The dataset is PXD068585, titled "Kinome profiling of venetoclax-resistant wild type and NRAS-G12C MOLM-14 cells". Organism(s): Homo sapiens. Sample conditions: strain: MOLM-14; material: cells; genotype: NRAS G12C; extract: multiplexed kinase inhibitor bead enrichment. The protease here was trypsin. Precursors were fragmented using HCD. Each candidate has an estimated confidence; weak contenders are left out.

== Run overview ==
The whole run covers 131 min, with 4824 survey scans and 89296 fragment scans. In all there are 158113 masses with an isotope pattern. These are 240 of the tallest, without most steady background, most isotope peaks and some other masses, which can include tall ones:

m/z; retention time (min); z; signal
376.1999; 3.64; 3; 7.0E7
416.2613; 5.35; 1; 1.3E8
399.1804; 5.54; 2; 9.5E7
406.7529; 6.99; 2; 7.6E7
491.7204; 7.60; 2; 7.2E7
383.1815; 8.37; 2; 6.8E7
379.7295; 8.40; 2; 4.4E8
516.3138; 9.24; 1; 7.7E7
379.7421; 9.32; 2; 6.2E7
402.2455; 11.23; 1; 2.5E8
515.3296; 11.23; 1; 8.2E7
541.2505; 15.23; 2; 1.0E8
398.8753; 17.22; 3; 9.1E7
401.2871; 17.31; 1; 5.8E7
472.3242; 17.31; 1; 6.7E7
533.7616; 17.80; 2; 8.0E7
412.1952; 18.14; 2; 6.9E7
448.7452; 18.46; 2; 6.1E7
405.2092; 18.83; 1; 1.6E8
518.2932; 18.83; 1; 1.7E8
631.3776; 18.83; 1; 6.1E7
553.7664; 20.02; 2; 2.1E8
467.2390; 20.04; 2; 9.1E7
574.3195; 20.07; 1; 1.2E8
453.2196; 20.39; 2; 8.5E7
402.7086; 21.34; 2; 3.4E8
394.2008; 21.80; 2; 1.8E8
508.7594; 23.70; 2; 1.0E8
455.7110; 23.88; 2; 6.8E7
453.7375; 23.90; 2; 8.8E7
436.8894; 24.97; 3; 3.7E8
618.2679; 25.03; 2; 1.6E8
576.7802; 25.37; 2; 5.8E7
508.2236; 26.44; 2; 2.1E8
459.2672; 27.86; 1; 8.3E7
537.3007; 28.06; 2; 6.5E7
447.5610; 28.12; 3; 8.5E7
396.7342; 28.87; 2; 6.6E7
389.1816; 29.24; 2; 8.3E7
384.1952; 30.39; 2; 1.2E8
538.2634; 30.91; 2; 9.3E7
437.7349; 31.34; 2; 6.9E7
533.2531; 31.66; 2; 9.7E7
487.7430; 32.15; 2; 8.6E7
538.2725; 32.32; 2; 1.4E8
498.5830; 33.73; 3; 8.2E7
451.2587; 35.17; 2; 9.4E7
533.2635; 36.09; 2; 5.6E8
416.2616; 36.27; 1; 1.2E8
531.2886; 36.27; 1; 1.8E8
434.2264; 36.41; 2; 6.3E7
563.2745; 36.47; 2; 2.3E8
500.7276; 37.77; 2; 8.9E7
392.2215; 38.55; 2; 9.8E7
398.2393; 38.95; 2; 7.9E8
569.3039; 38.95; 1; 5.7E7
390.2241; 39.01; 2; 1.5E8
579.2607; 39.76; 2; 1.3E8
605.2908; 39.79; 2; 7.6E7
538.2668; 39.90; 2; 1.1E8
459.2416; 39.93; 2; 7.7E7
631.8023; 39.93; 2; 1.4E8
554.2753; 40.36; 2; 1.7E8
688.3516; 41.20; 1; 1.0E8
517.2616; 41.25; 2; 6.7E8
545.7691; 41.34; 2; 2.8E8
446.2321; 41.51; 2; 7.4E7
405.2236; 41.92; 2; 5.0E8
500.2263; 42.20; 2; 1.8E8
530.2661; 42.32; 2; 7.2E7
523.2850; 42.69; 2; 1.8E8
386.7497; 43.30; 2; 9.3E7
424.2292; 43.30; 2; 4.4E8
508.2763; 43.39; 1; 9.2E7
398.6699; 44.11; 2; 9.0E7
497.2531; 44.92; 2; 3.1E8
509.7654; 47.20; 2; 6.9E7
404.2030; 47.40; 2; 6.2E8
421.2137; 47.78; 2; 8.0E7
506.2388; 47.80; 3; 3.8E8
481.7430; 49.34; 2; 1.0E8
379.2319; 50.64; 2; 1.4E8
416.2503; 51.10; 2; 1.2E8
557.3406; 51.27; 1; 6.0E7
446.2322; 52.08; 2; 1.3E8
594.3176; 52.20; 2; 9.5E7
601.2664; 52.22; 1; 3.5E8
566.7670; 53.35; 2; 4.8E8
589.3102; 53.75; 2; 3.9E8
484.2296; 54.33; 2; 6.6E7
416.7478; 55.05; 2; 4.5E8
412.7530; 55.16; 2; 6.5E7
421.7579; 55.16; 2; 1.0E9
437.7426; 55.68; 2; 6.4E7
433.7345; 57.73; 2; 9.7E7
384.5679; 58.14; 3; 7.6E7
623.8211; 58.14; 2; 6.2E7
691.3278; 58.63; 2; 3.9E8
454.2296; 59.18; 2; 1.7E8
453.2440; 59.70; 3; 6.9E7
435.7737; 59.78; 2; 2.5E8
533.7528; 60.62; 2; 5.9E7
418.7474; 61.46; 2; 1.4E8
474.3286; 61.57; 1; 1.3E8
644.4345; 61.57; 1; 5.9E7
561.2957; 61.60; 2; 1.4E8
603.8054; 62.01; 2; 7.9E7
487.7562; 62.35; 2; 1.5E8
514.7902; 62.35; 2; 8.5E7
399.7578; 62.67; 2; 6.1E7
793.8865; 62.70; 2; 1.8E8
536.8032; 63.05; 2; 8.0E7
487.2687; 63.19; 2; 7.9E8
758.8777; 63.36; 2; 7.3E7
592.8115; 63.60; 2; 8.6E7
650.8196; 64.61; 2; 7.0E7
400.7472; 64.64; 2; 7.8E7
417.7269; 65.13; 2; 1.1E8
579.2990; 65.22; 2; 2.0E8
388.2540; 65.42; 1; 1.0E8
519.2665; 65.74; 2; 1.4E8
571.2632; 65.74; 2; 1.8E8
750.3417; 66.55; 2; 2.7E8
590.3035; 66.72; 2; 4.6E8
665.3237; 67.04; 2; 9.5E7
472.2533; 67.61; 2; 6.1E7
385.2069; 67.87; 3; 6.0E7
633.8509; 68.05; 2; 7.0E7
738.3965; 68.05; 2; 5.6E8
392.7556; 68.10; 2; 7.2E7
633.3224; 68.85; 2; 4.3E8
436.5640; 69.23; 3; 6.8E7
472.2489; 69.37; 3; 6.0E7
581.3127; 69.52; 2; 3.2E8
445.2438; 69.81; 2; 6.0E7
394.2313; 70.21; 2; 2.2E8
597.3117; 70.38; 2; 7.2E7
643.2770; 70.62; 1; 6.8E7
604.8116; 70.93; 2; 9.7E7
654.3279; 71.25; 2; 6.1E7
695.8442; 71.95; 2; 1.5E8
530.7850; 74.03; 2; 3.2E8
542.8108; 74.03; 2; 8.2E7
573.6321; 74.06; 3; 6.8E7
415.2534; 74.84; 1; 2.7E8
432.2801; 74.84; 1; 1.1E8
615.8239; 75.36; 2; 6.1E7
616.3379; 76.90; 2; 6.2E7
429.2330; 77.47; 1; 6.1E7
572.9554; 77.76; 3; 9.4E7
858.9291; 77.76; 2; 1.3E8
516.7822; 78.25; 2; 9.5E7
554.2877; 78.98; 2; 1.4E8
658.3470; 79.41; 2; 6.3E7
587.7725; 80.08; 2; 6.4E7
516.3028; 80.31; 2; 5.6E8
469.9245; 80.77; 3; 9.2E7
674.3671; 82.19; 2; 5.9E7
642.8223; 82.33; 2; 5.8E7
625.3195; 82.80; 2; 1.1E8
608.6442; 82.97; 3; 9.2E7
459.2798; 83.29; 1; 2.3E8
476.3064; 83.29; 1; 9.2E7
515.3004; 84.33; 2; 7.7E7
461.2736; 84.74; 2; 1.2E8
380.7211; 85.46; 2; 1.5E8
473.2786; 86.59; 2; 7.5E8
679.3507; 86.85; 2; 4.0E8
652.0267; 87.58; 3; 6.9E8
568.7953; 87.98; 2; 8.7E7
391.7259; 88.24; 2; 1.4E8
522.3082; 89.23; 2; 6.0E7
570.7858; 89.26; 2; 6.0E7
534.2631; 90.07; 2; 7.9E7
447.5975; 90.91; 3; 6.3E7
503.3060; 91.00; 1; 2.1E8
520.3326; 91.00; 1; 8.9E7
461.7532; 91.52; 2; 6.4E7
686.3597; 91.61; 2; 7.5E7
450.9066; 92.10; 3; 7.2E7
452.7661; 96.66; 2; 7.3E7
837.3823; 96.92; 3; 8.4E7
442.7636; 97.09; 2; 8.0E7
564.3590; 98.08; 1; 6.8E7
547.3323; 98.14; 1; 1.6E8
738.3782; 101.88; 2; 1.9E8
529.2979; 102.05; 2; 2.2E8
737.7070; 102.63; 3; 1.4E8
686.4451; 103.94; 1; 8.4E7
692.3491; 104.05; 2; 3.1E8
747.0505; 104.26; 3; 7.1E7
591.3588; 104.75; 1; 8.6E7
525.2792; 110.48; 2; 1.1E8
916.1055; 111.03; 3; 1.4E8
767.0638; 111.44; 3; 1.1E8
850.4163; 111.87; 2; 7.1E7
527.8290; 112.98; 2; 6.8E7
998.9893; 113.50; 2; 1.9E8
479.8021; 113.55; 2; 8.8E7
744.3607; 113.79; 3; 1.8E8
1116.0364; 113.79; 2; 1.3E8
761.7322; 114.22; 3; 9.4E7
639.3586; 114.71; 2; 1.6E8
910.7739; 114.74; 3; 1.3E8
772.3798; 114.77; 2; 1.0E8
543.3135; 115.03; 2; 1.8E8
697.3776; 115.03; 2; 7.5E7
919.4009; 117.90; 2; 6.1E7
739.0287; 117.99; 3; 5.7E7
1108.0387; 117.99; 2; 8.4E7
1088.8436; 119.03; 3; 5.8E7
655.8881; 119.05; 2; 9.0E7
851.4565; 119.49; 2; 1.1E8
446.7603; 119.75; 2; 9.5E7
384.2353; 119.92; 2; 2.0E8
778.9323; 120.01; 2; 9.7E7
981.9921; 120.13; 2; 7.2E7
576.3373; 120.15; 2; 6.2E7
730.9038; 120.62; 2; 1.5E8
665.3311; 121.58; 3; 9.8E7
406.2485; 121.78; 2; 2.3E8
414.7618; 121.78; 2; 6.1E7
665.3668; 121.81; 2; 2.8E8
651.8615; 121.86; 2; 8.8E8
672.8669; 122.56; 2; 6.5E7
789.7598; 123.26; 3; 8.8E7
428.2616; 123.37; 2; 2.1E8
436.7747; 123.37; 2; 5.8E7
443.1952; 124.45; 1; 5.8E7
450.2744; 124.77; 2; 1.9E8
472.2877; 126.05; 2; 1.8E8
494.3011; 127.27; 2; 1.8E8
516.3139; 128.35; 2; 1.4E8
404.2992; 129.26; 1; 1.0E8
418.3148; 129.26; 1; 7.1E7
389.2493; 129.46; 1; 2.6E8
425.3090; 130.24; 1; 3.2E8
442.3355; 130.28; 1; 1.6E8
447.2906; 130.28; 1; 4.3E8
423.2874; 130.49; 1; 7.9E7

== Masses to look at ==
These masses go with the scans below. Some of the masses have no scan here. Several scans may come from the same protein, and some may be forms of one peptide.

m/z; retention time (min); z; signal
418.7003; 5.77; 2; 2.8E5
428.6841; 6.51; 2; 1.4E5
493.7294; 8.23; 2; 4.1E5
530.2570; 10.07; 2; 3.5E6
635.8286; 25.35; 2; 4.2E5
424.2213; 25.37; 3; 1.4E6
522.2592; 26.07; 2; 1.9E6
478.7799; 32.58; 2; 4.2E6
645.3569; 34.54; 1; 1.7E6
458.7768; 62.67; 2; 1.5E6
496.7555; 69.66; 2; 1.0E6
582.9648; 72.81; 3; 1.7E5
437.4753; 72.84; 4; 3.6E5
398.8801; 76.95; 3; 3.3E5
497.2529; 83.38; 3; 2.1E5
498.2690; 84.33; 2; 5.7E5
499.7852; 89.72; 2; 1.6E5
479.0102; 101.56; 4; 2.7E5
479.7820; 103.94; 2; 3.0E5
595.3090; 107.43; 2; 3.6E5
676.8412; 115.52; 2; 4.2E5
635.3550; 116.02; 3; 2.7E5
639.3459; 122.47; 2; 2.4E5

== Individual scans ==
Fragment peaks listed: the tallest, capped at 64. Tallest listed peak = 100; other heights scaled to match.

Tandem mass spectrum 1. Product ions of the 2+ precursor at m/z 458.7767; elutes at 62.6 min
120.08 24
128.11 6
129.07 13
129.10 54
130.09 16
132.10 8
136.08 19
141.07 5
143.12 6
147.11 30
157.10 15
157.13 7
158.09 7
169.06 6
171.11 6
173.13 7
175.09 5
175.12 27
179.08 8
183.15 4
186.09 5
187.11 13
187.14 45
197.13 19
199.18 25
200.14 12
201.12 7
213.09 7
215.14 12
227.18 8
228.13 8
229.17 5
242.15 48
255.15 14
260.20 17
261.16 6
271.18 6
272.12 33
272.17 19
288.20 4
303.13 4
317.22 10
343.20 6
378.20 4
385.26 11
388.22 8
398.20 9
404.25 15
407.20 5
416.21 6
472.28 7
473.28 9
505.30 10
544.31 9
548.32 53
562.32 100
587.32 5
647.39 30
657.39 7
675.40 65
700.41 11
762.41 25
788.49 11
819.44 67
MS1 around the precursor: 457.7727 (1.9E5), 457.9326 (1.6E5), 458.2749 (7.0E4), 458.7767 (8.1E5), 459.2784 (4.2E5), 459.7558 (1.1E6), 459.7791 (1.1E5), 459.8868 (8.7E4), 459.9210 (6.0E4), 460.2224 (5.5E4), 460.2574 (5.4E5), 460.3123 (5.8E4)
ID: GALLGTSGLK (near certain, 99%)
From: Death-associated protein kinase 3 (DAPK3, O43293)
Ion assignments:
mz,ion
129.07,b2
129.10,y1-H2O
130.09,y1-NH3
147.11,y1
242.15,b3
260.20,y2
303.13,internal-GTSG
317.22,y3
404.25,y4
505.30,y5
544.31,y6-H2O
562.32,y6
657.39,y7-H2O
675.40,y7
788.49,y8
Another precursor seems to contribute: VGDVYIPR, 2+, precursor 459.76. Ions: b2 157.10, y1 175.12, b3 272.12, y2 272.17, y3 385.26, y4 548.32, y5 647.39, y6 762.41, y7 819.44

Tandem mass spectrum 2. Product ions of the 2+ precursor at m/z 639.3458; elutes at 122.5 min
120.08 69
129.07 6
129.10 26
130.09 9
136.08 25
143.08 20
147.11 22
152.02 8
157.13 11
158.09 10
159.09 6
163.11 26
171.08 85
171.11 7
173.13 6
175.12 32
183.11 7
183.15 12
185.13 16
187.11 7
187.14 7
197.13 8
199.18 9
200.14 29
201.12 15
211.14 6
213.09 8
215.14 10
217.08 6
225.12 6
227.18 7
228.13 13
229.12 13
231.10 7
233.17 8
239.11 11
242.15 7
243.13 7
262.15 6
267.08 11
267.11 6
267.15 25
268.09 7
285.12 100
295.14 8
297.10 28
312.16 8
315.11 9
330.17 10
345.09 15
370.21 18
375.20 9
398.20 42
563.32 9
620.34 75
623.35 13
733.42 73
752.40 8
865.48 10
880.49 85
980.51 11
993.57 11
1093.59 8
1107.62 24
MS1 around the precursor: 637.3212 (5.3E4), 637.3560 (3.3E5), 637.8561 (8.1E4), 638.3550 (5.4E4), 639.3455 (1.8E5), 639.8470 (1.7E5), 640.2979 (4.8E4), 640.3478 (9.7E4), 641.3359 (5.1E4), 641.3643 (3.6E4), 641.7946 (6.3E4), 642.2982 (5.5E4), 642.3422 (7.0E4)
ID: (ac)-QNLFLGSLTSR (very likely, 90%)
From: Mitochondrial import inner membrane translocase subunit TIM50 (TIMM50, Q3ZCQ8)
Ion assignments:
mz,ion
120.08,imm F
143.08,a1
158.09,y1-NH3
171.08,b1
171.11,internal-LG
173.13,internal-SL-CO
175.12,y1
183.11,internal-SL-H2O
187.14,internal-LT-CO
197.13,internal-LT-H2O
200.14,internal-NL-CO
201.12,internal-SL
215.14,internal-LT
228.13,internal-NL
262.15,y2
267.11,b2-H2O
268.09,b2-NH3
285.12,b2
370.21,a3
375.20,internal-NLF
398.20,b3
563.32,y5
620.34,y6
733.42,y7
880.49,y8
993.57,y9
1107.62,y10

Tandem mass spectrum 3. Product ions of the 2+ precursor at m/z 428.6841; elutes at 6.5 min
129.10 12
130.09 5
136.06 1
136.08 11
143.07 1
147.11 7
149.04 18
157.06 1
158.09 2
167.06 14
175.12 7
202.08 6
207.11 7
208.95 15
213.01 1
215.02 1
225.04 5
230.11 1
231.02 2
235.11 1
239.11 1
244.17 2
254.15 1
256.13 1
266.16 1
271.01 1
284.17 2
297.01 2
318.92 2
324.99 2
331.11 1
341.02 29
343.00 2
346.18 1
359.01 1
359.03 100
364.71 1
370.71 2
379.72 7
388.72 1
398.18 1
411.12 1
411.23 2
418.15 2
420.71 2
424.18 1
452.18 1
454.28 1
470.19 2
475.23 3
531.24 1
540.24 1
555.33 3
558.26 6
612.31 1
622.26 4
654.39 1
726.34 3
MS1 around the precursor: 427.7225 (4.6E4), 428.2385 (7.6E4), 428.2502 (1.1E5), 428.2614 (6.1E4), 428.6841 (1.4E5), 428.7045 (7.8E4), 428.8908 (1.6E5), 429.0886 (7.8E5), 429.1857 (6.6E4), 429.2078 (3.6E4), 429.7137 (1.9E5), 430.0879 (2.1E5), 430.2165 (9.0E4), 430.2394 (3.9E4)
ID: AYM(ox)ENGR (very likely, 90%)
From: Xaa-Arg dipeptidase (PM20D2, Q8IYS1)
Ion assignments:
mz,ion
136.08,imm Y
158.09,y1-NH3
175.12,y1
207.11,a2
235.11,b2
346.18,y3
475.23,y4
558.26,y5-CH4SO
622.26,y5

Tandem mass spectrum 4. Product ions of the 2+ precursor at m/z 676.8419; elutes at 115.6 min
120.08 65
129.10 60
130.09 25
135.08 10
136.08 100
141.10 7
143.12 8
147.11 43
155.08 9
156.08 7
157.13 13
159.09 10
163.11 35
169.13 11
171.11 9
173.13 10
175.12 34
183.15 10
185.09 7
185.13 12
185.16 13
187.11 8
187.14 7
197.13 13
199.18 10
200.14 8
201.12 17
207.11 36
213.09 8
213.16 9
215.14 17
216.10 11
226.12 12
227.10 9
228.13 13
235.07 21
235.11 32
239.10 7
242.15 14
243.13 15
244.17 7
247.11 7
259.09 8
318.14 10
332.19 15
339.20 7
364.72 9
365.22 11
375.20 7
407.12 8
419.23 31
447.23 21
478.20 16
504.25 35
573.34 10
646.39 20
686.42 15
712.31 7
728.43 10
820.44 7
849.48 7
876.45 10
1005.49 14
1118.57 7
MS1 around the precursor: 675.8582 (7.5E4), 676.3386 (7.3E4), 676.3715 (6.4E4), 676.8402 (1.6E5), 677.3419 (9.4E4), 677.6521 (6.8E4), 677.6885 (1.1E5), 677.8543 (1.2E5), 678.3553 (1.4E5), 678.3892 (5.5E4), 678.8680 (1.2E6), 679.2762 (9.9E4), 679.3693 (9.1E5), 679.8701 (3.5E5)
ID: YALEDDPLAAFK (near certain, 99%)
From: Mitochondrial import inner membrane translocase subunit TIM50 (TIMM50, Q3ZCQ8)
Ion assignments:
mz,ion
120.08,imm F
129.10,y1-H2O
130.09,y1-NH3
136.08,imm Y
147.11,y1
207.11,a2
235.11,b2
365.22,y3
419.23,y4-NH3
646.39,y6
876.45,y8
1005.49,y9
1118.57,y10

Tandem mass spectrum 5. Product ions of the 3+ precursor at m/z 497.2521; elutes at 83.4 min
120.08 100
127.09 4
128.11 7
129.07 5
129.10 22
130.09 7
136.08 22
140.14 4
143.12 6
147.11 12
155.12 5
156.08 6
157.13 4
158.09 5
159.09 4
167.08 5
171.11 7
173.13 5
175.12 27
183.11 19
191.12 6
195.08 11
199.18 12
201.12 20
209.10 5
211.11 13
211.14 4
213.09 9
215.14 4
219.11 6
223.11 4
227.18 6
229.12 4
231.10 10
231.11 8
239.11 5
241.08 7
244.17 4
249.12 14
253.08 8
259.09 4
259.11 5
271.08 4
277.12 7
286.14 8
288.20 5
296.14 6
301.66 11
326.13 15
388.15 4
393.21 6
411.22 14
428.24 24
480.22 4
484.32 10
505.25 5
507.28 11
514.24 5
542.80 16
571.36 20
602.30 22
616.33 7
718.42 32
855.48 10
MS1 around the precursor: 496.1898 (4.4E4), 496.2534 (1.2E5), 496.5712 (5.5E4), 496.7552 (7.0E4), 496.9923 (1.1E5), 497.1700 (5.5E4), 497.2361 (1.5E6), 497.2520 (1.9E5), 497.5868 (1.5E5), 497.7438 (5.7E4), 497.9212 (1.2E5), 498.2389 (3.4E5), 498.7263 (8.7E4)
ID: EEFASAHFSPVLR (near certain, 99%)
From: Telomere length regulation protein TEL2 homolog (TELO2, Q9Y4R8)
Ion assignments:
mz,ion
120.08,imm F
158.09,y1-NH3
175.12,y1
191.12,internal-FA-CO
209.10,internal-AH
219.11,internal-FA
231.10,a2
241.08,b2-H2O
249.12,internal-EF-CO
259.09,b2
259.11,internal-EF-H2O
277.12,internal-EF
288.20,y2
296.14,internal-SAH
388.15,b3-H2O
411.22,y11+++
428.24,y7++
484.32,y4
507.28,y9++
542.80,y10++
571.36,y5
616.33,y11++
718.42,y6
855.48,y7

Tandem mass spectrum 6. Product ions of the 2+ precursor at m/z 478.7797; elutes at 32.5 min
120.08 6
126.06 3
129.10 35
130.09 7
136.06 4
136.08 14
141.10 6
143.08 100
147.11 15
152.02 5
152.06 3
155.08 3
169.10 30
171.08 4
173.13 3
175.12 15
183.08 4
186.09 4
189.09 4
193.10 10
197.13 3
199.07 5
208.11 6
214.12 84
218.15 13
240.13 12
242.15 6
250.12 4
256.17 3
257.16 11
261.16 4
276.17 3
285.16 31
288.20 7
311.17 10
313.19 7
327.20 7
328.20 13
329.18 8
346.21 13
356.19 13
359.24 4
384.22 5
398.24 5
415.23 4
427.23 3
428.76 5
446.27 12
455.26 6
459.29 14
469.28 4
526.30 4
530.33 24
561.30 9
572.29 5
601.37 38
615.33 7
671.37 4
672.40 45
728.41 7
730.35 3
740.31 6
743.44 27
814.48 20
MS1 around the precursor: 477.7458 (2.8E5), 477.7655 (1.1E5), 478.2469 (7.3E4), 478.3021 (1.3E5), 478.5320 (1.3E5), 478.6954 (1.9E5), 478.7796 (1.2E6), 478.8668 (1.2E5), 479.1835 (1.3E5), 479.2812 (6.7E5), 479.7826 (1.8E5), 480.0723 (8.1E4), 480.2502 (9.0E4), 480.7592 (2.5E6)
ID: AAAAAAALQAK (near certain, 99%)
From: Large ribosomal subunit protein uL4 (RPL4, P36578)
Ion assignments:
mz,ion
129.10,y1-H2O
130.09,y1-NH3
143.08,b2
147.11,y1
214.12,b3
218.15,y2
242.15,internal-LQ
256.17,internal-AAL
257.16,a4
285.16,b4
313.19,internal-ALQ
327.20,internal-AAAL
328.20,y3-H2O
329.18,y3-NH3
346.21,y3
356.19,b5
384.22,internal-AALQ
427.23,b6
459.29,y4
530.33,y5
601.37,y6
672.40,y7
743.44,y8
814.48,y9

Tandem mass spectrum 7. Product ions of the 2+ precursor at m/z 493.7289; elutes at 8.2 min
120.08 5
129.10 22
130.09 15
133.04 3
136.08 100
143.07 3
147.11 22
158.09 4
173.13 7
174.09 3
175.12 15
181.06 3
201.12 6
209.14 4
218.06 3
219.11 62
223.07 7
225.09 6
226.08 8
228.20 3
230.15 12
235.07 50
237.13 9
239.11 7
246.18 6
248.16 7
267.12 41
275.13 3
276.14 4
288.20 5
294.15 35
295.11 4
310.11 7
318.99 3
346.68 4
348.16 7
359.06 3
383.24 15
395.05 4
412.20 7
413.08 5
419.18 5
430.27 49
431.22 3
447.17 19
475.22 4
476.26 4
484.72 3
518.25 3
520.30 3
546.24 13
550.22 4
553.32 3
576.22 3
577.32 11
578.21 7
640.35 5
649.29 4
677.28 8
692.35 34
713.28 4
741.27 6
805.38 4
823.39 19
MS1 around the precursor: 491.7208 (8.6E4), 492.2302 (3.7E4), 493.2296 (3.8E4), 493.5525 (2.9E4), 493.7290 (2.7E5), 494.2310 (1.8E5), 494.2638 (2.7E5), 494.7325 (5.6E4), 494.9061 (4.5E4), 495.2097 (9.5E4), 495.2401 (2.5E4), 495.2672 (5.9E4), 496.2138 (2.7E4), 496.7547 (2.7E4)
ID: YMDGHHVK (near certain, 99%)
From: Mitochondrial import inner membrane translocase subunit TIM50 (TIMM50, Q3ZCQ8)
Ion assignments:
mz,ion
129.10,y1-H2O
130.09,y1-NH3
136.08,imm Y
147.11,y1
246.18,y2
267.12,a2
295.11,b2
310.11,internal-DGH
346.68,y6++
383.24,y3
412.20,y7++
431.22,internal-GHHV
447.17,internal-DGHH
484.72,parent-H2O++
520.30,y4
577.32,y5
692.35,y6
713.28,a6
741.27,b6
805.38,y7-H2O
823.39,y7

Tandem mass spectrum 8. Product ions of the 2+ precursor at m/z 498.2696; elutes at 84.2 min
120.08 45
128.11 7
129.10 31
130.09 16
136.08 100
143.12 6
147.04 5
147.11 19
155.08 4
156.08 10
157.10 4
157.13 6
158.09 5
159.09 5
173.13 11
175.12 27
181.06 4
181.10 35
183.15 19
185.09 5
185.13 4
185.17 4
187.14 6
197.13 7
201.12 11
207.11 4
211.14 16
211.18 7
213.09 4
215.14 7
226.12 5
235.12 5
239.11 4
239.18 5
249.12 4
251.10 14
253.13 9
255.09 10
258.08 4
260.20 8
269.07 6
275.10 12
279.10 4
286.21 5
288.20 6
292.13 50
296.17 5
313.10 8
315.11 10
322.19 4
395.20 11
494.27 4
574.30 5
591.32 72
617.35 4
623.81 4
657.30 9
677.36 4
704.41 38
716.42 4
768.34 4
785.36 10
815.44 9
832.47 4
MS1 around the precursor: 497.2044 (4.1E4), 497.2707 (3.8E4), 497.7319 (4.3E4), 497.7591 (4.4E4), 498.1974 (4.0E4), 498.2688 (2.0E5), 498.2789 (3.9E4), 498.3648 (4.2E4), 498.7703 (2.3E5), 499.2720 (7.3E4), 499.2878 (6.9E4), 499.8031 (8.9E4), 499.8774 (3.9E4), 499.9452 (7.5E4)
ID: YQLPTAFR (near certain, 99%)
From: Xaa-Arg dipeptidase (PM20D2, Q8IYS1)
Ion assignments:
mz,ion
120.08,imm F
136.08,imm Y
158.09,y1-NH3
175.12,y1
183.15,internal-LP-CO
211.14,internal-LP
275.10,b2-NH3
292.13,b2
296.17,y5++
322.19,y2
494.27,y4
574.30,y5-NH3
591.32,y5
704.41,y6
815.44,y7-NH3
832.47,y7

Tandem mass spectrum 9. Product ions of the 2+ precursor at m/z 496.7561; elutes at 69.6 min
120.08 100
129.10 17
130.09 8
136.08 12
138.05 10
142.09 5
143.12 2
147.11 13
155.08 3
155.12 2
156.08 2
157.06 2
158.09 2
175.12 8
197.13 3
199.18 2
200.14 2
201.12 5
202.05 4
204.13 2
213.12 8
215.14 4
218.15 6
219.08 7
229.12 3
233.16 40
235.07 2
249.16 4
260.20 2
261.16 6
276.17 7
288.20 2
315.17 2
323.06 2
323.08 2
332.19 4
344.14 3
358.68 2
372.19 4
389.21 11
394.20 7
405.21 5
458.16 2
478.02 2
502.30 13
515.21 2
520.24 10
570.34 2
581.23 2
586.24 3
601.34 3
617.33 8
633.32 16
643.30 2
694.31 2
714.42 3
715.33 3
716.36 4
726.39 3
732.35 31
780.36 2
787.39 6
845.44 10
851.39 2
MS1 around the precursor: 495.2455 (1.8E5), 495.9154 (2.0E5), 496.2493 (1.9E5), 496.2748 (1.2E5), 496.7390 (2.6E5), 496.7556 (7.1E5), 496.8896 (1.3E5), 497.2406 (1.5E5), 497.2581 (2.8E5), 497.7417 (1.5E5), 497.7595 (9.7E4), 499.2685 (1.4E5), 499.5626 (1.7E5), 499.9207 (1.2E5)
ID: FLDDLGNAK (near certain, 99%)
From: BAG family molecular chaperone regulator 2 (BAG2, O95816)
Ion assignments:
mz,ion
120.08,imm F
129.10,y1-H2O
130.09,y1-NH3
147.11,y1
200.14,y2-H2O
201.12,y2-NH3
218.15,y2
229.12,internal-LD
233.16,a2
261.16,b2
315.17,y3-NH3
332.19,y3
344.14,internal-LDD
372.19,y4-NH3
389.21,y4
502.30,y5
617.33,y6
643.30,b6-H2O
715.33,y7-NH3
732.35,y7
845.44,y8

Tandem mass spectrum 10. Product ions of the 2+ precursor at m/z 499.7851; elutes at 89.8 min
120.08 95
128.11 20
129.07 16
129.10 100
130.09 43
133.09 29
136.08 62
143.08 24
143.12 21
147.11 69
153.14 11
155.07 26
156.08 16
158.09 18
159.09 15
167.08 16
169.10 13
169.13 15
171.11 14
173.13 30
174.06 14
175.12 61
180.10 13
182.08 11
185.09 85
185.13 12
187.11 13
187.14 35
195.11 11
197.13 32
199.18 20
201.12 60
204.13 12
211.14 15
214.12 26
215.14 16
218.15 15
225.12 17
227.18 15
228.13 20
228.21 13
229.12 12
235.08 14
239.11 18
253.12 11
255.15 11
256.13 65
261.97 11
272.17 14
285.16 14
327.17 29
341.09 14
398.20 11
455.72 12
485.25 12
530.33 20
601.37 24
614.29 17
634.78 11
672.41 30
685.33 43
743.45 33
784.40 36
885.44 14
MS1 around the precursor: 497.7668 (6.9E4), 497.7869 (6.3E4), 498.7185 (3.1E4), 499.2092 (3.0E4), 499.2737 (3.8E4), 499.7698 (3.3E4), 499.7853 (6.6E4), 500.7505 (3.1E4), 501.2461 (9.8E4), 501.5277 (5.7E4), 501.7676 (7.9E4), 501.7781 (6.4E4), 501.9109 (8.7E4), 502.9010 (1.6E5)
Compared with scan 6, this peptide measures about 42.01 Da heavier. The peaks in common include that scan's y1, y2, y5, y6, y7 and y8. Moved by the same mass: that scan's b2 to 185.09, b3 to 256.13, b4 to 327.17, b5 to 398.20.
ID: (ac)-AAAAAAALQAK (very likely, 90%)
From: Large ribosomal subunit protein uL4 (RPL4, P36578)
Ion assignments:
mz,ion
129.10,y1-H2O
130.09,y1-NH3
147.11,y1
167.08,b2-H2O
185.09,b2
201.12,y2-NH3
214.12,internal-AAA
218.15,y2
228.13,a3
256.13,b3
285.16,internal-AAAA
327.17,b4
398.20,b5
530.33,y5
601.37,y6
672.41,y7
743.45,y8

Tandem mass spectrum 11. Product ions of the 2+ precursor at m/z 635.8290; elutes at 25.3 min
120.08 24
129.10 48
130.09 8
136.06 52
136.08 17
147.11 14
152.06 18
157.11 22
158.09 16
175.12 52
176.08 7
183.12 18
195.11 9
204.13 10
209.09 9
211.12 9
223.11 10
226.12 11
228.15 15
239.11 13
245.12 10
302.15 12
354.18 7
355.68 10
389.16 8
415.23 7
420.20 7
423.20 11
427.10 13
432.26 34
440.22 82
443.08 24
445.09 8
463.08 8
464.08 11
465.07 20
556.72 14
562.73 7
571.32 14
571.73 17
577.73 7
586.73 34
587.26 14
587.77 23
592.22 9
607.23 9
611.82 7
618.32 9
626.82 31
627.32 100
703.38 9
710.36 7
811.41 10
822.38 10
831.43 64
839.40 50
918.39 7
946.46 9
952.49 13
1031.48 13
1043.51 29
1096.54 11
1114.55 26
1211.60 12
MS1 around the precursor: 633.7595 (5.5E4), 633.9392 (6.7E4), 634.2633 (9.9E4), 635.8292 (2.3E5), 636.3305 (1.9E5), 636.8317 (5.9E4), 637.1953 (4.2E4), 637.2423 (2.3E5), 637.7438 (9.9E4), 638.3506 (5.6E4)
ID: RAPDQAAEIGSR (near certain, 99%)
From: Mitochondrial import inner membrane translocase subunit TIM50 (TIMM50, Q3ZCQ8)
Ion assignments:
mz,ion
157.11,y1-H2O
158.09,y1-NH3
175.12,y1
211.12,b2-NH3
228.15,b2
245.12,y2-NH3
302.15,y3-NH3
355.68,b7++
415.23,y4-NH3
420.20,b8++
423.20,b4-NH3
432.26,y4
440.22,b4
626.82,parent-H2O++
627.32,parent-NH3++
703.38,y7
710.36,b7
811.41,a8
822.38,b8-NH3
831.43,y8
839.40,b8
946.46,y9
952.49,b9
1043.51,y10
1096.54,b11
1114.55,y11

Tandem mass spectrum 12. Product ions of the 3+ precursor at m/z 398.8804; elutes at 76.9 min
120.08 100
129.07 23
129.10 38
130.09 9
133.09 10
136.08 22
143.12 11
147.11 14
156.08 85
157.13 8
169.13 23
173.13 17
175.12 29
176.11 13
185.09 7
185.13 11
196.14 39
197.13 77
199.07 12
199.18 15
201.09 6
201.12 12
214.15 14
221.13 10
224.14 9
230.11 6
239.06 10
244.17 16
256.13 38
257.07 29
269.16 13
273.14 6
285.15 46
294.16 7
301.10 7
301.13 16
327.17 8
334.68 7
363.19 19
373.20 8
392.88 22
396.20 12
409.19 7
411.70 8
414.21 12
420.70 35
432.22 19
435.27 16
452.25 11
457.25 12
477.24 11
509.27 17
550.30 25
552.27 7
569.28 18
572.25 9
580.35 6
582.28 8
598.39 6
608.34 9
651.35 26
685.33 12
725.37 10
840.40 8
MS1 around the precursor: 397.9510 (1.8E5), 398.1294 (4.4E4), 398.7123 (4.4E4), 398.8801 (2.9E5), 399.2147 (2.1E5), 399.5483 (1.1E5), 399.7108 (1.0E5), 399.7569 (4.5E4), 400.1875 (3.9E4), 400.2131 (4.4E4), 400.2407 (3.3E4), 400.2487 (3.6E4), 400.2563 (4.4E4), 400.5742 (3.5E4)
ID: QILDGVHYLH (near certain, 99%)
From: Death-associated protein kinase 3 (DAPK3, O43293)
Ion assignments:
mz,ion
136.08,imm Y
156.08,y1
214.15,a2
224.14,b2-H2O
269.16,y2
285.15,y4++
294.16,internal-GVH
334.68,y5++
363.19,y6++
373.20,b7-H2O++
392.88,parent-H2O+++
409.19,internal-DGVH
411.70,y7-H2O++
414.21,y3-H2O
420.70,y7++
432.22,y3
452.25,b4-H2O
477.24,y8++
509.27,b5-H2O
569.28,y4
608.34,b6-H2O
725.37,y6
840.40,y7

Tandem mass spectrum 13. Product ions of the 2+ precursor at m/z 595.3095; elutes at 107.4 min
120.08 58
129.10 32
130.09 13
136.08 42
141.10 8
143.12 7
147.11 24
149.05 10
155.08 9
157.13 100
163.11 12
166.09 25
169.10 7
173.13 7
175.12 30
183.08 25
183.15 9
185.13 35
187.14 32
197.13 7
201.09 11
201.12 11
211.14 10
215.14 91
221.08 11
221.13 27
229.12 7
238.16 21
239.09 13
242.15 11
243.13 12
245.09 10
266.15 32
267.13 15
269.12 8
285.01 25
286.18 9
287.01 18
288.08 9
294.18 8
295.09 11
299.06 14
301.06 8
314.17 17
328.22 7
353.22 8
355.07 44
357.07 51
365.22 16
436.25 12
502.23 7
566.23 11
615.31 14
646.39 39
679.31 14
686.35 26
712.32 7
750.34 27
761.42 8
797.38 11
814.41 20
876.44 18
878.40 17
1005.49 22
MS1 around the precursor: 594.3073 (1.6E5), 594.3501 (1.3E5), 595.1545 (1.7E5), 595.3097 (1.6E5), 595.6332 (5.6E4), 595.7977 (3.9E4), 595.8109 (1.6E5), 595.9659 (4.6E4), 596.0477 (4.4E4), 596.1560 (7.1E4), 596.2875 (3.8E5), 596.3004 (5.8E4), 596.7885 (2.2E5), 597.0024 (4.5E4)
Compared with scan 4, this peptide measures about 163.06 Da lighter. Shared peaks include that scan's y1, y3, y6, y8 and y9.
ID: ALEDDPLAAFK (near certain, 99%)
From: Mitochondrial import inner membrane translocase subunit TIM50 (TIMM50, Q3ZCQ8)
Ion assignments:
mz,ion
120.08,imm F
129.10,y1-H2O
130.09,y1-NH3
147.11,y1
157.13,a2
185.13,b2
286.18,a3
294.18,y2
314.17,b3
353.22,internal-PLAA
365.22,y3
436.25,y4
646.39,y6
761.42,y7
876.44,y8
1005.49,y9

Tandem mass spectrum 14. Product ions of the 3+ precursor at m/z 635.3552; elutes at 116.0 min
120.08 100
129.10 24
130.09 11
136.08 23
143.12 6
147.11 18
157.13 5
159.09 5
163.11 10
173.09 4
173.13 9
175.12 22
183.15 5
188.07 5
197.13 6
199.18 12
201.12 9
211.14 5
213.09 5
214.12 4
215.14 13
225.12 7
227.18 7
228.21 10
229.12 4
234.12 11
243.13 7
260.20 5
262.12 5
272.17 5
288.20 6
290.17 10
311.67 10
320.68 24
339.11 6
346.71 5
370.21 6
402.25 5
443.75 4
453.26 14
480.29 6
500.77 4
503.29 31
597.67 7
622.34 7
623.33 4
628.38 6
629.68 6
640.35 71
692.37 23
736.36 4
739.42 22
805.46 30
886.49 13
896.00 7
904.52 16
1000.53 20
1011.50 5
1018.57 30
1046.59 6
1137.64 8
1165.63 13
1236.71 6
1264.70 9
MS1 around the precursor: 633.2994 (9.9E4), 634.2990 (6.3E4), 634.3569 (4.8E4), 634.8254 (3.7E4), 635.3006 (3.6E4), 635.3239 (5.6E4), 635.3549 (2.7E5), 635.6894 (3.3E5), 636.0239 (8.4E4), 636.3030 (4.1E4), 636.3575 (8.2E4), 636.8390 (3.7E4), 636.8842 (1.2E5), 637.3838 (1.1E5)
ID: (ac)-APIRPDIVNFVHTNLR (very likely, 85%)
From: Large ribosomal subunit protein uL4 (RPL4, P36578)
Ion assignments:
mz,ion
120.08,imm F
175.12,y1
183.15,internal-PI-CO
201.12,internal-DI-CO
211.14,internal-PI
213.09,internal-PD
214.12,internal-VN
229.12,internal-DI
234.12,internal-NF-CO
262.12,internal-NF
288.20,y2
311.67,y5-H2O++
320.68,y5++
370.21,y6++
402.25,y3
443.75,y7++
480.29,b4
500.77,y8++
503.29,y4
597.67,y15+++
622.34,y5-H2O
629.68,parent-NH3+++
640.35,y5
692.37,b6
739.42,y6
805.46,b7
886.49,y7
896.00,y15++
904.52,b8
1000.53,y8
1018.57,b9
1137.64,a10
1165.63,b10
1236.71,a11
1264.70,b11

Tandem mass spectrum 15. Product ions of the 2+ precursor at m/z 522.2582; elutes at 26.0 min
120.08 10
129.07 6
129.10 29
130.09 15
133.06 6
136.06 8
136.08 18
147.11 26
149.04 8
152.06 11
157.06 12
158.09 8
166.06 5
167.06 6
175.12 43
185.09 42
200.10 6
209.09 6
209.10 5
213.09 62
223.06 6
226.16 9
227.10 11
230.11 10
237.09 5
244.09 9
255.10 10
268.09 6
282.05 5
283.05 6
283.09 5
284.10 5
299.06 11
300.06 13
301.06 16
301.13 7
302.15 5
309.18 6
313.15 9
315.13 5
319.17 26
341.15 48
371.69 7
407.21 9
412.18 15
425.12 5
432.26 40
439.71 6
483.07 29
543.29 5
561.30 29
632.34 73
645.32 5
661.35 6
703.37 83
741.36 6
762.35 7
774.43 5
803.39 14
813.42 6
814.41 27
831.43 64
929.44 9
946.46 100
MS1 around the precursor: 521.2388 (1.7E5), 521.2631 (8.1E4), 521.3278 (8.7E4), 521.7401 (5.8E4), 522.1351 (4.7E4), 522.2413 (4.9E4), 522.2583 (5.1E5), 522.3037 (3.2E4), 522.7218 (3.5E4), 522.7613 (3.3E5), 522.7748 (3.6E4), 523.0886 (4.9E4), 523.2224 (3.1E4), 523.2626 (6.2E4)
Compared with scan 11, the neutral mass is about 227.14 Da lighter. The peaks in common include scan 11's y1, y4, y7, y8 and y9. Moved by the same mass: that scan's b4 to 213.09 (b2 here).
ID: PDQAAEIGSR (near certain, 99%)
From: Mitochondrial import inner membrane translocase subunit TIM50 (TIMM50, Q3ZCQ8)
Ion assignments:
mz,ion
158.09,y1-NH3
175.12,y1
185.09,a2
200.10,internal-QA
213.09,b2
244.09,internal-DQ
302.15,y3-NH3
313.15,a3
315.13,internal-DQA
319.17,y3
341.15,b3
407.21,y8-H2O++
412.18,b4
432.26,y4
543.29,y5-H2O
561.30,y5
632.34,y6
703.37,y7
813.42,y8-H2O
814.41,y8-NH3
831.43,y8
946.46,y9

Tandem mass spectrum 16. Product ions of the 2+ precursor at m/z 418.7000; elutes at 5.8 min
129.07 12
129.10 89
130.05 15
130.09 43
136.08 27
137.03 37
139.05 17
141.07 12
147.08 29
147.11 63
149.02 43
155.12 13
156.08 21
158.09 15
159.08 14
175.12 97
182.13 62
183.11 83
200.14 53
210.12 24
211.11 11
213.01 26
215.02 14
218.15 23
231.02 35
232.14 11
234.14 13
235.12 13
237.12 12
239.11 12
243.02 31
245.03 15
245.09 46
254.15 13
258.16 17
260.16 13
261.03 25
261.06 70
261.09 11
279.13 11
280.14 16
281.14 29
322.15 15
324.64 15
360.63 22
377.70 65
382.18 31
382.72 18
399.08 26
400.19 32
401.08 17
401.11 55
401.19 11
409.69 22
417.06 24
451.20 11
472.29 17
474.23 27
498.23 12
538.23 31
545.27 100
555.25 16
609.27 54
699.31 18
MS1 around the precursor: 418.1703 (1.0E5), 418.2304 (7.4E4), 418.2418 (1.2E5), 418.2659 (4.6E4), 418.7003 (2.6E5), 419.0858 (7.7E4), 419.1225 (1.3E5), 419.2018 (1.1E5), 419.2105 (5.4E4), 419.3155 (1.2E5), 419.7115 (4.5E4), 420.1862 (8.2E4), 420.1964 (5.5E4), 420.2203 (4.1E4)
ID: QVASEM(ox)R (near certain, 99%)
From: Death-associated protein kinase 3 (DAPK3, O43293)
Ion assignments:
mz,ion
158.09,y1-NH3
175.12,y1
200.14,a2
210.12,b2-H2O
211.11,b2-NH3
258.16,y2-CH4SO
322.15,y2
409.69,parent-H2O++
451.20,y3
474.23,y4-CH4SO
538.23,y4
545.27,y5-CH4SO
609.27,y5

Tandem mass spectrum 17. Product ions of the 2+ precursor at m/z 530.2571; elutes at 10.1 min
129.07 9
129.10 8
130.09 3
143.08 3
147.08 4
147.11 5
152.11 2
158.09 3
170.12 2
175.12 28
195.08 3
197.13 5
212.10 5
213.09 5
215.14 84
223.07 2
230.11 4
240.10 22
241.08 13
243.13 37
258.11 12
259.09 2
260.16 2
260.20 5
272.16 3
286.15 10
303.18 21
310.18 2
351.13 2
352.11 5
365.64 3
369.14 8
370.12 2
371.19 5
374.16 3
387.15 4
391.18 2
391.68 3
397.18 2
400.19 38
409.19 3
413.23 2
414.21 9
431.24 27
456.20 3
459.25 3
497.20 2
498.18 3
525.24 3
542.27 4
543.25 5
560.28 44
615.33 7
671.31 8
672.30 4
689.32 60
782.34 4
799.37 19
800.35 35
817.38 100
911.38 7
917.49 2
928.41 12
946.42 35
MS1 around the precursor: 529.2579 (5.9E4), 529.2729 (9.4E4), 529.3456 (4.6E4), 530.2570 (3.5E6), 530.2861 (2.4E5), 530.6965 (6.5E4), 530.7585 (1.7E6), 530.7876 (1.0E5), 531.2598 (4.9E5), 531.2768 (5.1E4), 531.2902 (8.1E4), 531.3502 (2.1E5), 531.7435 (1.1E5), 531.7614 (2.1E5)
ID: LEQEEQQR (near certain, 99%)
From: Mitochondrial import inner membrane translocase subunit TIM50 (TIMM50, Q3ZCQ8)
Ion assignments:
mz,ion
158.09,y1-NH3
175.12,y1
215.14,a2
230.11,internal-EQ-CO
240.10,internal-EQ-H2O
241.08,internal-EE-H2O
243.13,b2
258.11,internal-EQ
259.09,internal-EE
286.15,y2-NH3
303.18,y2
369.14,internal-EQE-H2O
371.19,b3
387.15,internal-EQE
400.19,y6-H2O++
409.19,y6++
413.23,y3-H2O
414.21,y3-NH3
431.24,y3
542.27,y4-H2O
543.25,y4-NH3
560.28,y4
671.31,y5-H2O
672.30,y5-NH3
689.32,y5
799.37,y6-H2O
800.35,y6-NH3
817.38,y6
928.41,y7-H2O
946.42,y7

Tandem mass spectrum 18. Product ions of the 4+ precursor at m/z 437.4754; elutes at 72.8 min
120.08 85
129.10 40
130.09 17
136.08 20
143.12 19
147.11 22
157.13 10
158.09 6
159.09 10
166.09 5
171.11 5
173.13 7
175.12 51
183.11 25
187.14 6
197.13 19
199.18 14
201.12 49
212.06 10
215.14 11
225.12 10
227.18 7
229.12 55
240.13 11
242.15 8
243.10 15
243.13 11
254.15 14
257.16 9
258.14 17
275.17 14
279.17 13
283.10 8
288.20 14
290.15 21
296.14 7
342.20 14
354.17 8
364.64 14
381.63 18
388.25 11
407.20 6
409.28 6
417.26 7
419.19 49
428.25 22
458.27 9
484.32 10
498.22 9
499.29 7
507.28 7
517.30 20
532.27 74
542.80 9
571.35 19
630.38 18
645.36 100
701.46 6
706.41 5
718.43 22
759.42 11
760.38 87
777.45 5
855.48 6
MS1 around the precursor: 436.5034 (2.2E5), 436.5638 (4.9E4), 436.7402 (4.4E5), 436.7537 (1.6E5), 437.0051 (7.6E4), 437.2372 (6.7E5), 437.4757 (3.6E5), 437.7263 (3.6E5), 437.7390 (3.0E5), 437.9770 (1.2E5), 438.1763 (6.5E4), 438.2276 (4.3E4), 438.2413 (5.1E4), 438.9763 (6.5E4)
Relative to scan 5, the neutral mass is about 257.14 Da heavier. Recurring here: scan 5's y2, y4, y5, y6, y7, y7++, y9++ and y10++.
ID: EKEEFASAHFSPVLR (near certain, 99%)
From: Telomere length regulation protein TEL2 homolog (TELO2, Q9Y4R8)
Ion assignments:
mz,ion
120.08,imm F
158.09,y1-NH3
175.12,y1
240.13,b2-H2O
258.14,b2
288.20,y2
296.14,internal-SAH
428.25,y7++
484.32,y4
498.22,b4-H2O
507.28,y9++
542.80,y10++
571.35,y5
718.43,y6
855.48,y7

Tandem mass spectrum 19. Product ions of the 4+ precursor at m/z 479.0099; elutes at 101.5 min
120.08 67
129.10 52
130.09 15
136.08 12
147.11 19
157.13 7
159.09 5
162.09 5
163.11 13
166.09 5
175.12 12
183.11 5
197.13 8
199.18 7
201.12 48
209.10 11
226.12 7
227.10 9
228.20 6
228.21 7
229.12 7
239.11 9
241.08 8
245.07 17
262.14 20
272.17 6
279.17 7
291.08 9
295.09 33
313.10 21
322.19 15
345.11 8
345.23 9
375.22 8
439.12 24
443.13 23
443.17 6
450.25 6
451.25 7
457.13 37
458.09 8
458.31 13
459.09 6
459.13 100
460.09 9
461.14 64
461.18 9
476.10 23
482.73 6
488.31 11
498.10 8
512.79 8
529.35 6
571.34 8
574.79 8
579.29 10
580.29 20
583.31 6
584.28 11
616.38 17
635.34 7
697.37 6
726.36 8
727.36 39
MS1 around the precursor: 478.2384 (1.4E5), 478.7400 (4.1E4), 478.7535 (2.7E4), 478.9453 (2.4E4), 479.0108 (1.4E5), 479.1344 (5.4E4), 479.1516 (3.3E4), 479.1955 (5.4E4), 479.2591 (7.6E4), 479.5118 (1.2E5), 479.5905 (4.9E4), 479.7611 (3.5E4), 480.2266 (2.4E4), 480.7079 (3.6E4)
ID: IAHFDLKPENIM(ox)LLDK (near certain, 99%)
From: Death-associated protein kinase 3 (DAPK3, O43293) (or a close relative)
Ion assignments:
mz,ion
120.08,imm F
129.10,y1-H2O
130.09,y1-NH3
147.11,y1
157.13,a2
262.14,y2
322.19,b3
375.22,y3
451.25,b4-H2O
488.31,y4
571.34,y5-CH4SO
574.79,b10-NH3++
583.31,b10++
584.28,b5
635.34,y5
697.37,b6

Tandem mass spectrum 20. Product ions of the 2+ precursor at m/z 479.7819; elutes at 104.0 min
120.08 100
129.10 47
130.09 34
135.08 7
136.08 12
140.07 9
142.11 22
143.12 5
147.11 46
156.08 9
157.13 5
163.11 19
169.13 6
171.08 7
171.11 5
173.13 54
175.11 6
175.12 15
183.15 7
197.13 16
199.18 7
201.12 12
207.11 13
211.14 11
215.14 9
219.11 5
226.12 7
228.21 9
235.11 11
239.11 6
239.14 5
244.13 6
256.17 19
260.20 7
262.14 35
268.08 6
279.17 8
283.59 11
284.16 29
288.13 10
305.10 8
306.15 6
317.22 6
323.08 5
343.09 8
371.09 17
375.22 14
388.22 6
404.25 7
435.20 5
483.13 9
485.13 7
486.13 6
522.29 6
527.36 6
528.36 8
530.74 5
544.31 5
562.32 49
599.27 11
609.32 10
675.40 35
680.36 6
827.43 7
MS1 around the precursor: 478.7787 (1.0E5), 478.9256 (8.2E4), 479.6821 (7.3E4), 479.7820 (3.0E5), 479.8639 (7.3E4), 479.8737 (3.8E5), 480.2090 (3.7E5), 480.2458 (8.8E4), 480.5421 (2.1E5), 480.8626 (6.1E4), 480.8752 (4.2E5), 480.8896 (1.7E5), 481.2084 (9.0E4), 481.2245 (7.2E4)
Relative to scan 1, the neutral mass is about 42.01 Da heavier. The peaks in common include scan 1's y1, y2, y3, y4, y6 and y7. Moved by the same mass: scan 1's b2 to 171.08, b3 to 284.16.
ID: (ac)-GALLGTSGLK (very likely, 85%)
From: Death-associated protein kinase 3 (DAPK3, O43293)
Ion assignments:
mz,ion
129.10,y1-H2O
130.09,y1-NH3
147.11,y1
171.08,b2
256.17,a3
260.20,y2
284.16,b3
317.22,y3
404.25,y4
544.31,y6-H2O
562.32,y6
675.40,y7

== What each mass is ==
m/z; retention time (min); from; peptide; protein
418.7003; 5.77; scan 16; QVASEM(ox)R; DAPK3
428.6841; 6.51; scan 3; AYM(ox)ENGR; PM20D2
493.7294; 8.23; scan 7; YMDGHHVK; TIMM50
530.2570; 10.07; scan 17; LEQEEQQR; TIMM50
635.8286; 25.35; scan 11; RAPDQAAEIGSR; TIMM50
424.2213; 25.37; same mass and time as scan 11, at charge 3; RAPDQAAEIGSR; TIMM50
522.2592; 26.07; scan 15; PDQAAEIGSR; TIMM50
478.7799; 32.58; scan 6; AAAAAAALQAK; RPL4
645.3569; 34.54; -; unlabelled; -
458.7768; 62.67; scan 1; GALLGTSGLK; DAPK3
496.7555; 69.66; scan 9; FLDDLGNAK; BAG2
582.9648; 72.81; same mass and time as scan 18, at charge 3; EKEEFASAHFSPVLR; TELO2
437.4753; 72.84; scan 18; EKEEFASAHFSPVLR; TELO2
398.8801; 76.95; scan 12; QILDGVHYLH; DAPK3
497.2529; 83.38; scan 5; EEFASAHFSPVLR; TELO2
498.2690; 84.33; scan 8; YQLPTAFR; PM20D2
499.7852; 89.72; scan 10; (ac)-AAAAAAALQAK; RPL4
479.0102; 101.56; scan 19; IAHFDLKPENIM(ox)LLDK; DAPK3 (or a close relative)
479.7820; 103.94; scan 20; (ac)-GALLGTSGLK; DAPK3
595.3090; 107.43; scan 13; ALEDDPLAAFK; TIMM50
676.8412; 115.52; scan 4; YALEDDPLAAFK; TIMM50
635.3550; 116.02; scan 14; (ac)-APIRPDIVNFVHTNLR; RPL4
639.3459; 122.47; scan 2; (ac)-QNLFLGSLTSR; TIMM50

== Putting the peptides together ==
- Scans 1, 12, 16, 19 and 20: 4 peptides of Death-associated protein kinase 3 (DAPK3, O43293). These scans cover residues 122-131, 135-150, 401-410 and 426-432 of its 454 residues. 1 of the peptides could also come from a close relative.
- Scans 2, 4, 7, 11, 13, 15 and 17: 7 peptides of Mitochondrial import inner membrane translocase subunit TIM50 (TIMM50, Q3ZCQ8). These scans cover residues 32-43, 225-232, 301-312, 318-325 and 335-345 of its 353 residues.
- Scans 3 and 8: 2 peptides of Xaa-Arg dipeptidase (PM20D2, Q8IYS1). These scans cover residues 81-88 and 326-332 of its 436 residues.
- Scans 5 and 18: 2 peptides of Telomere length regulation protein TEL2 homolog (TELO2, Q9Y4R8). These scans cover residues 50-64 of its 837 residues.
- Scans 6, 10 and 14: 2 peptides of Large ribosomal subunit protein uL4 (RPL4, P36578). These scans cover residues 30-45 and 354-364 of its 427 residues.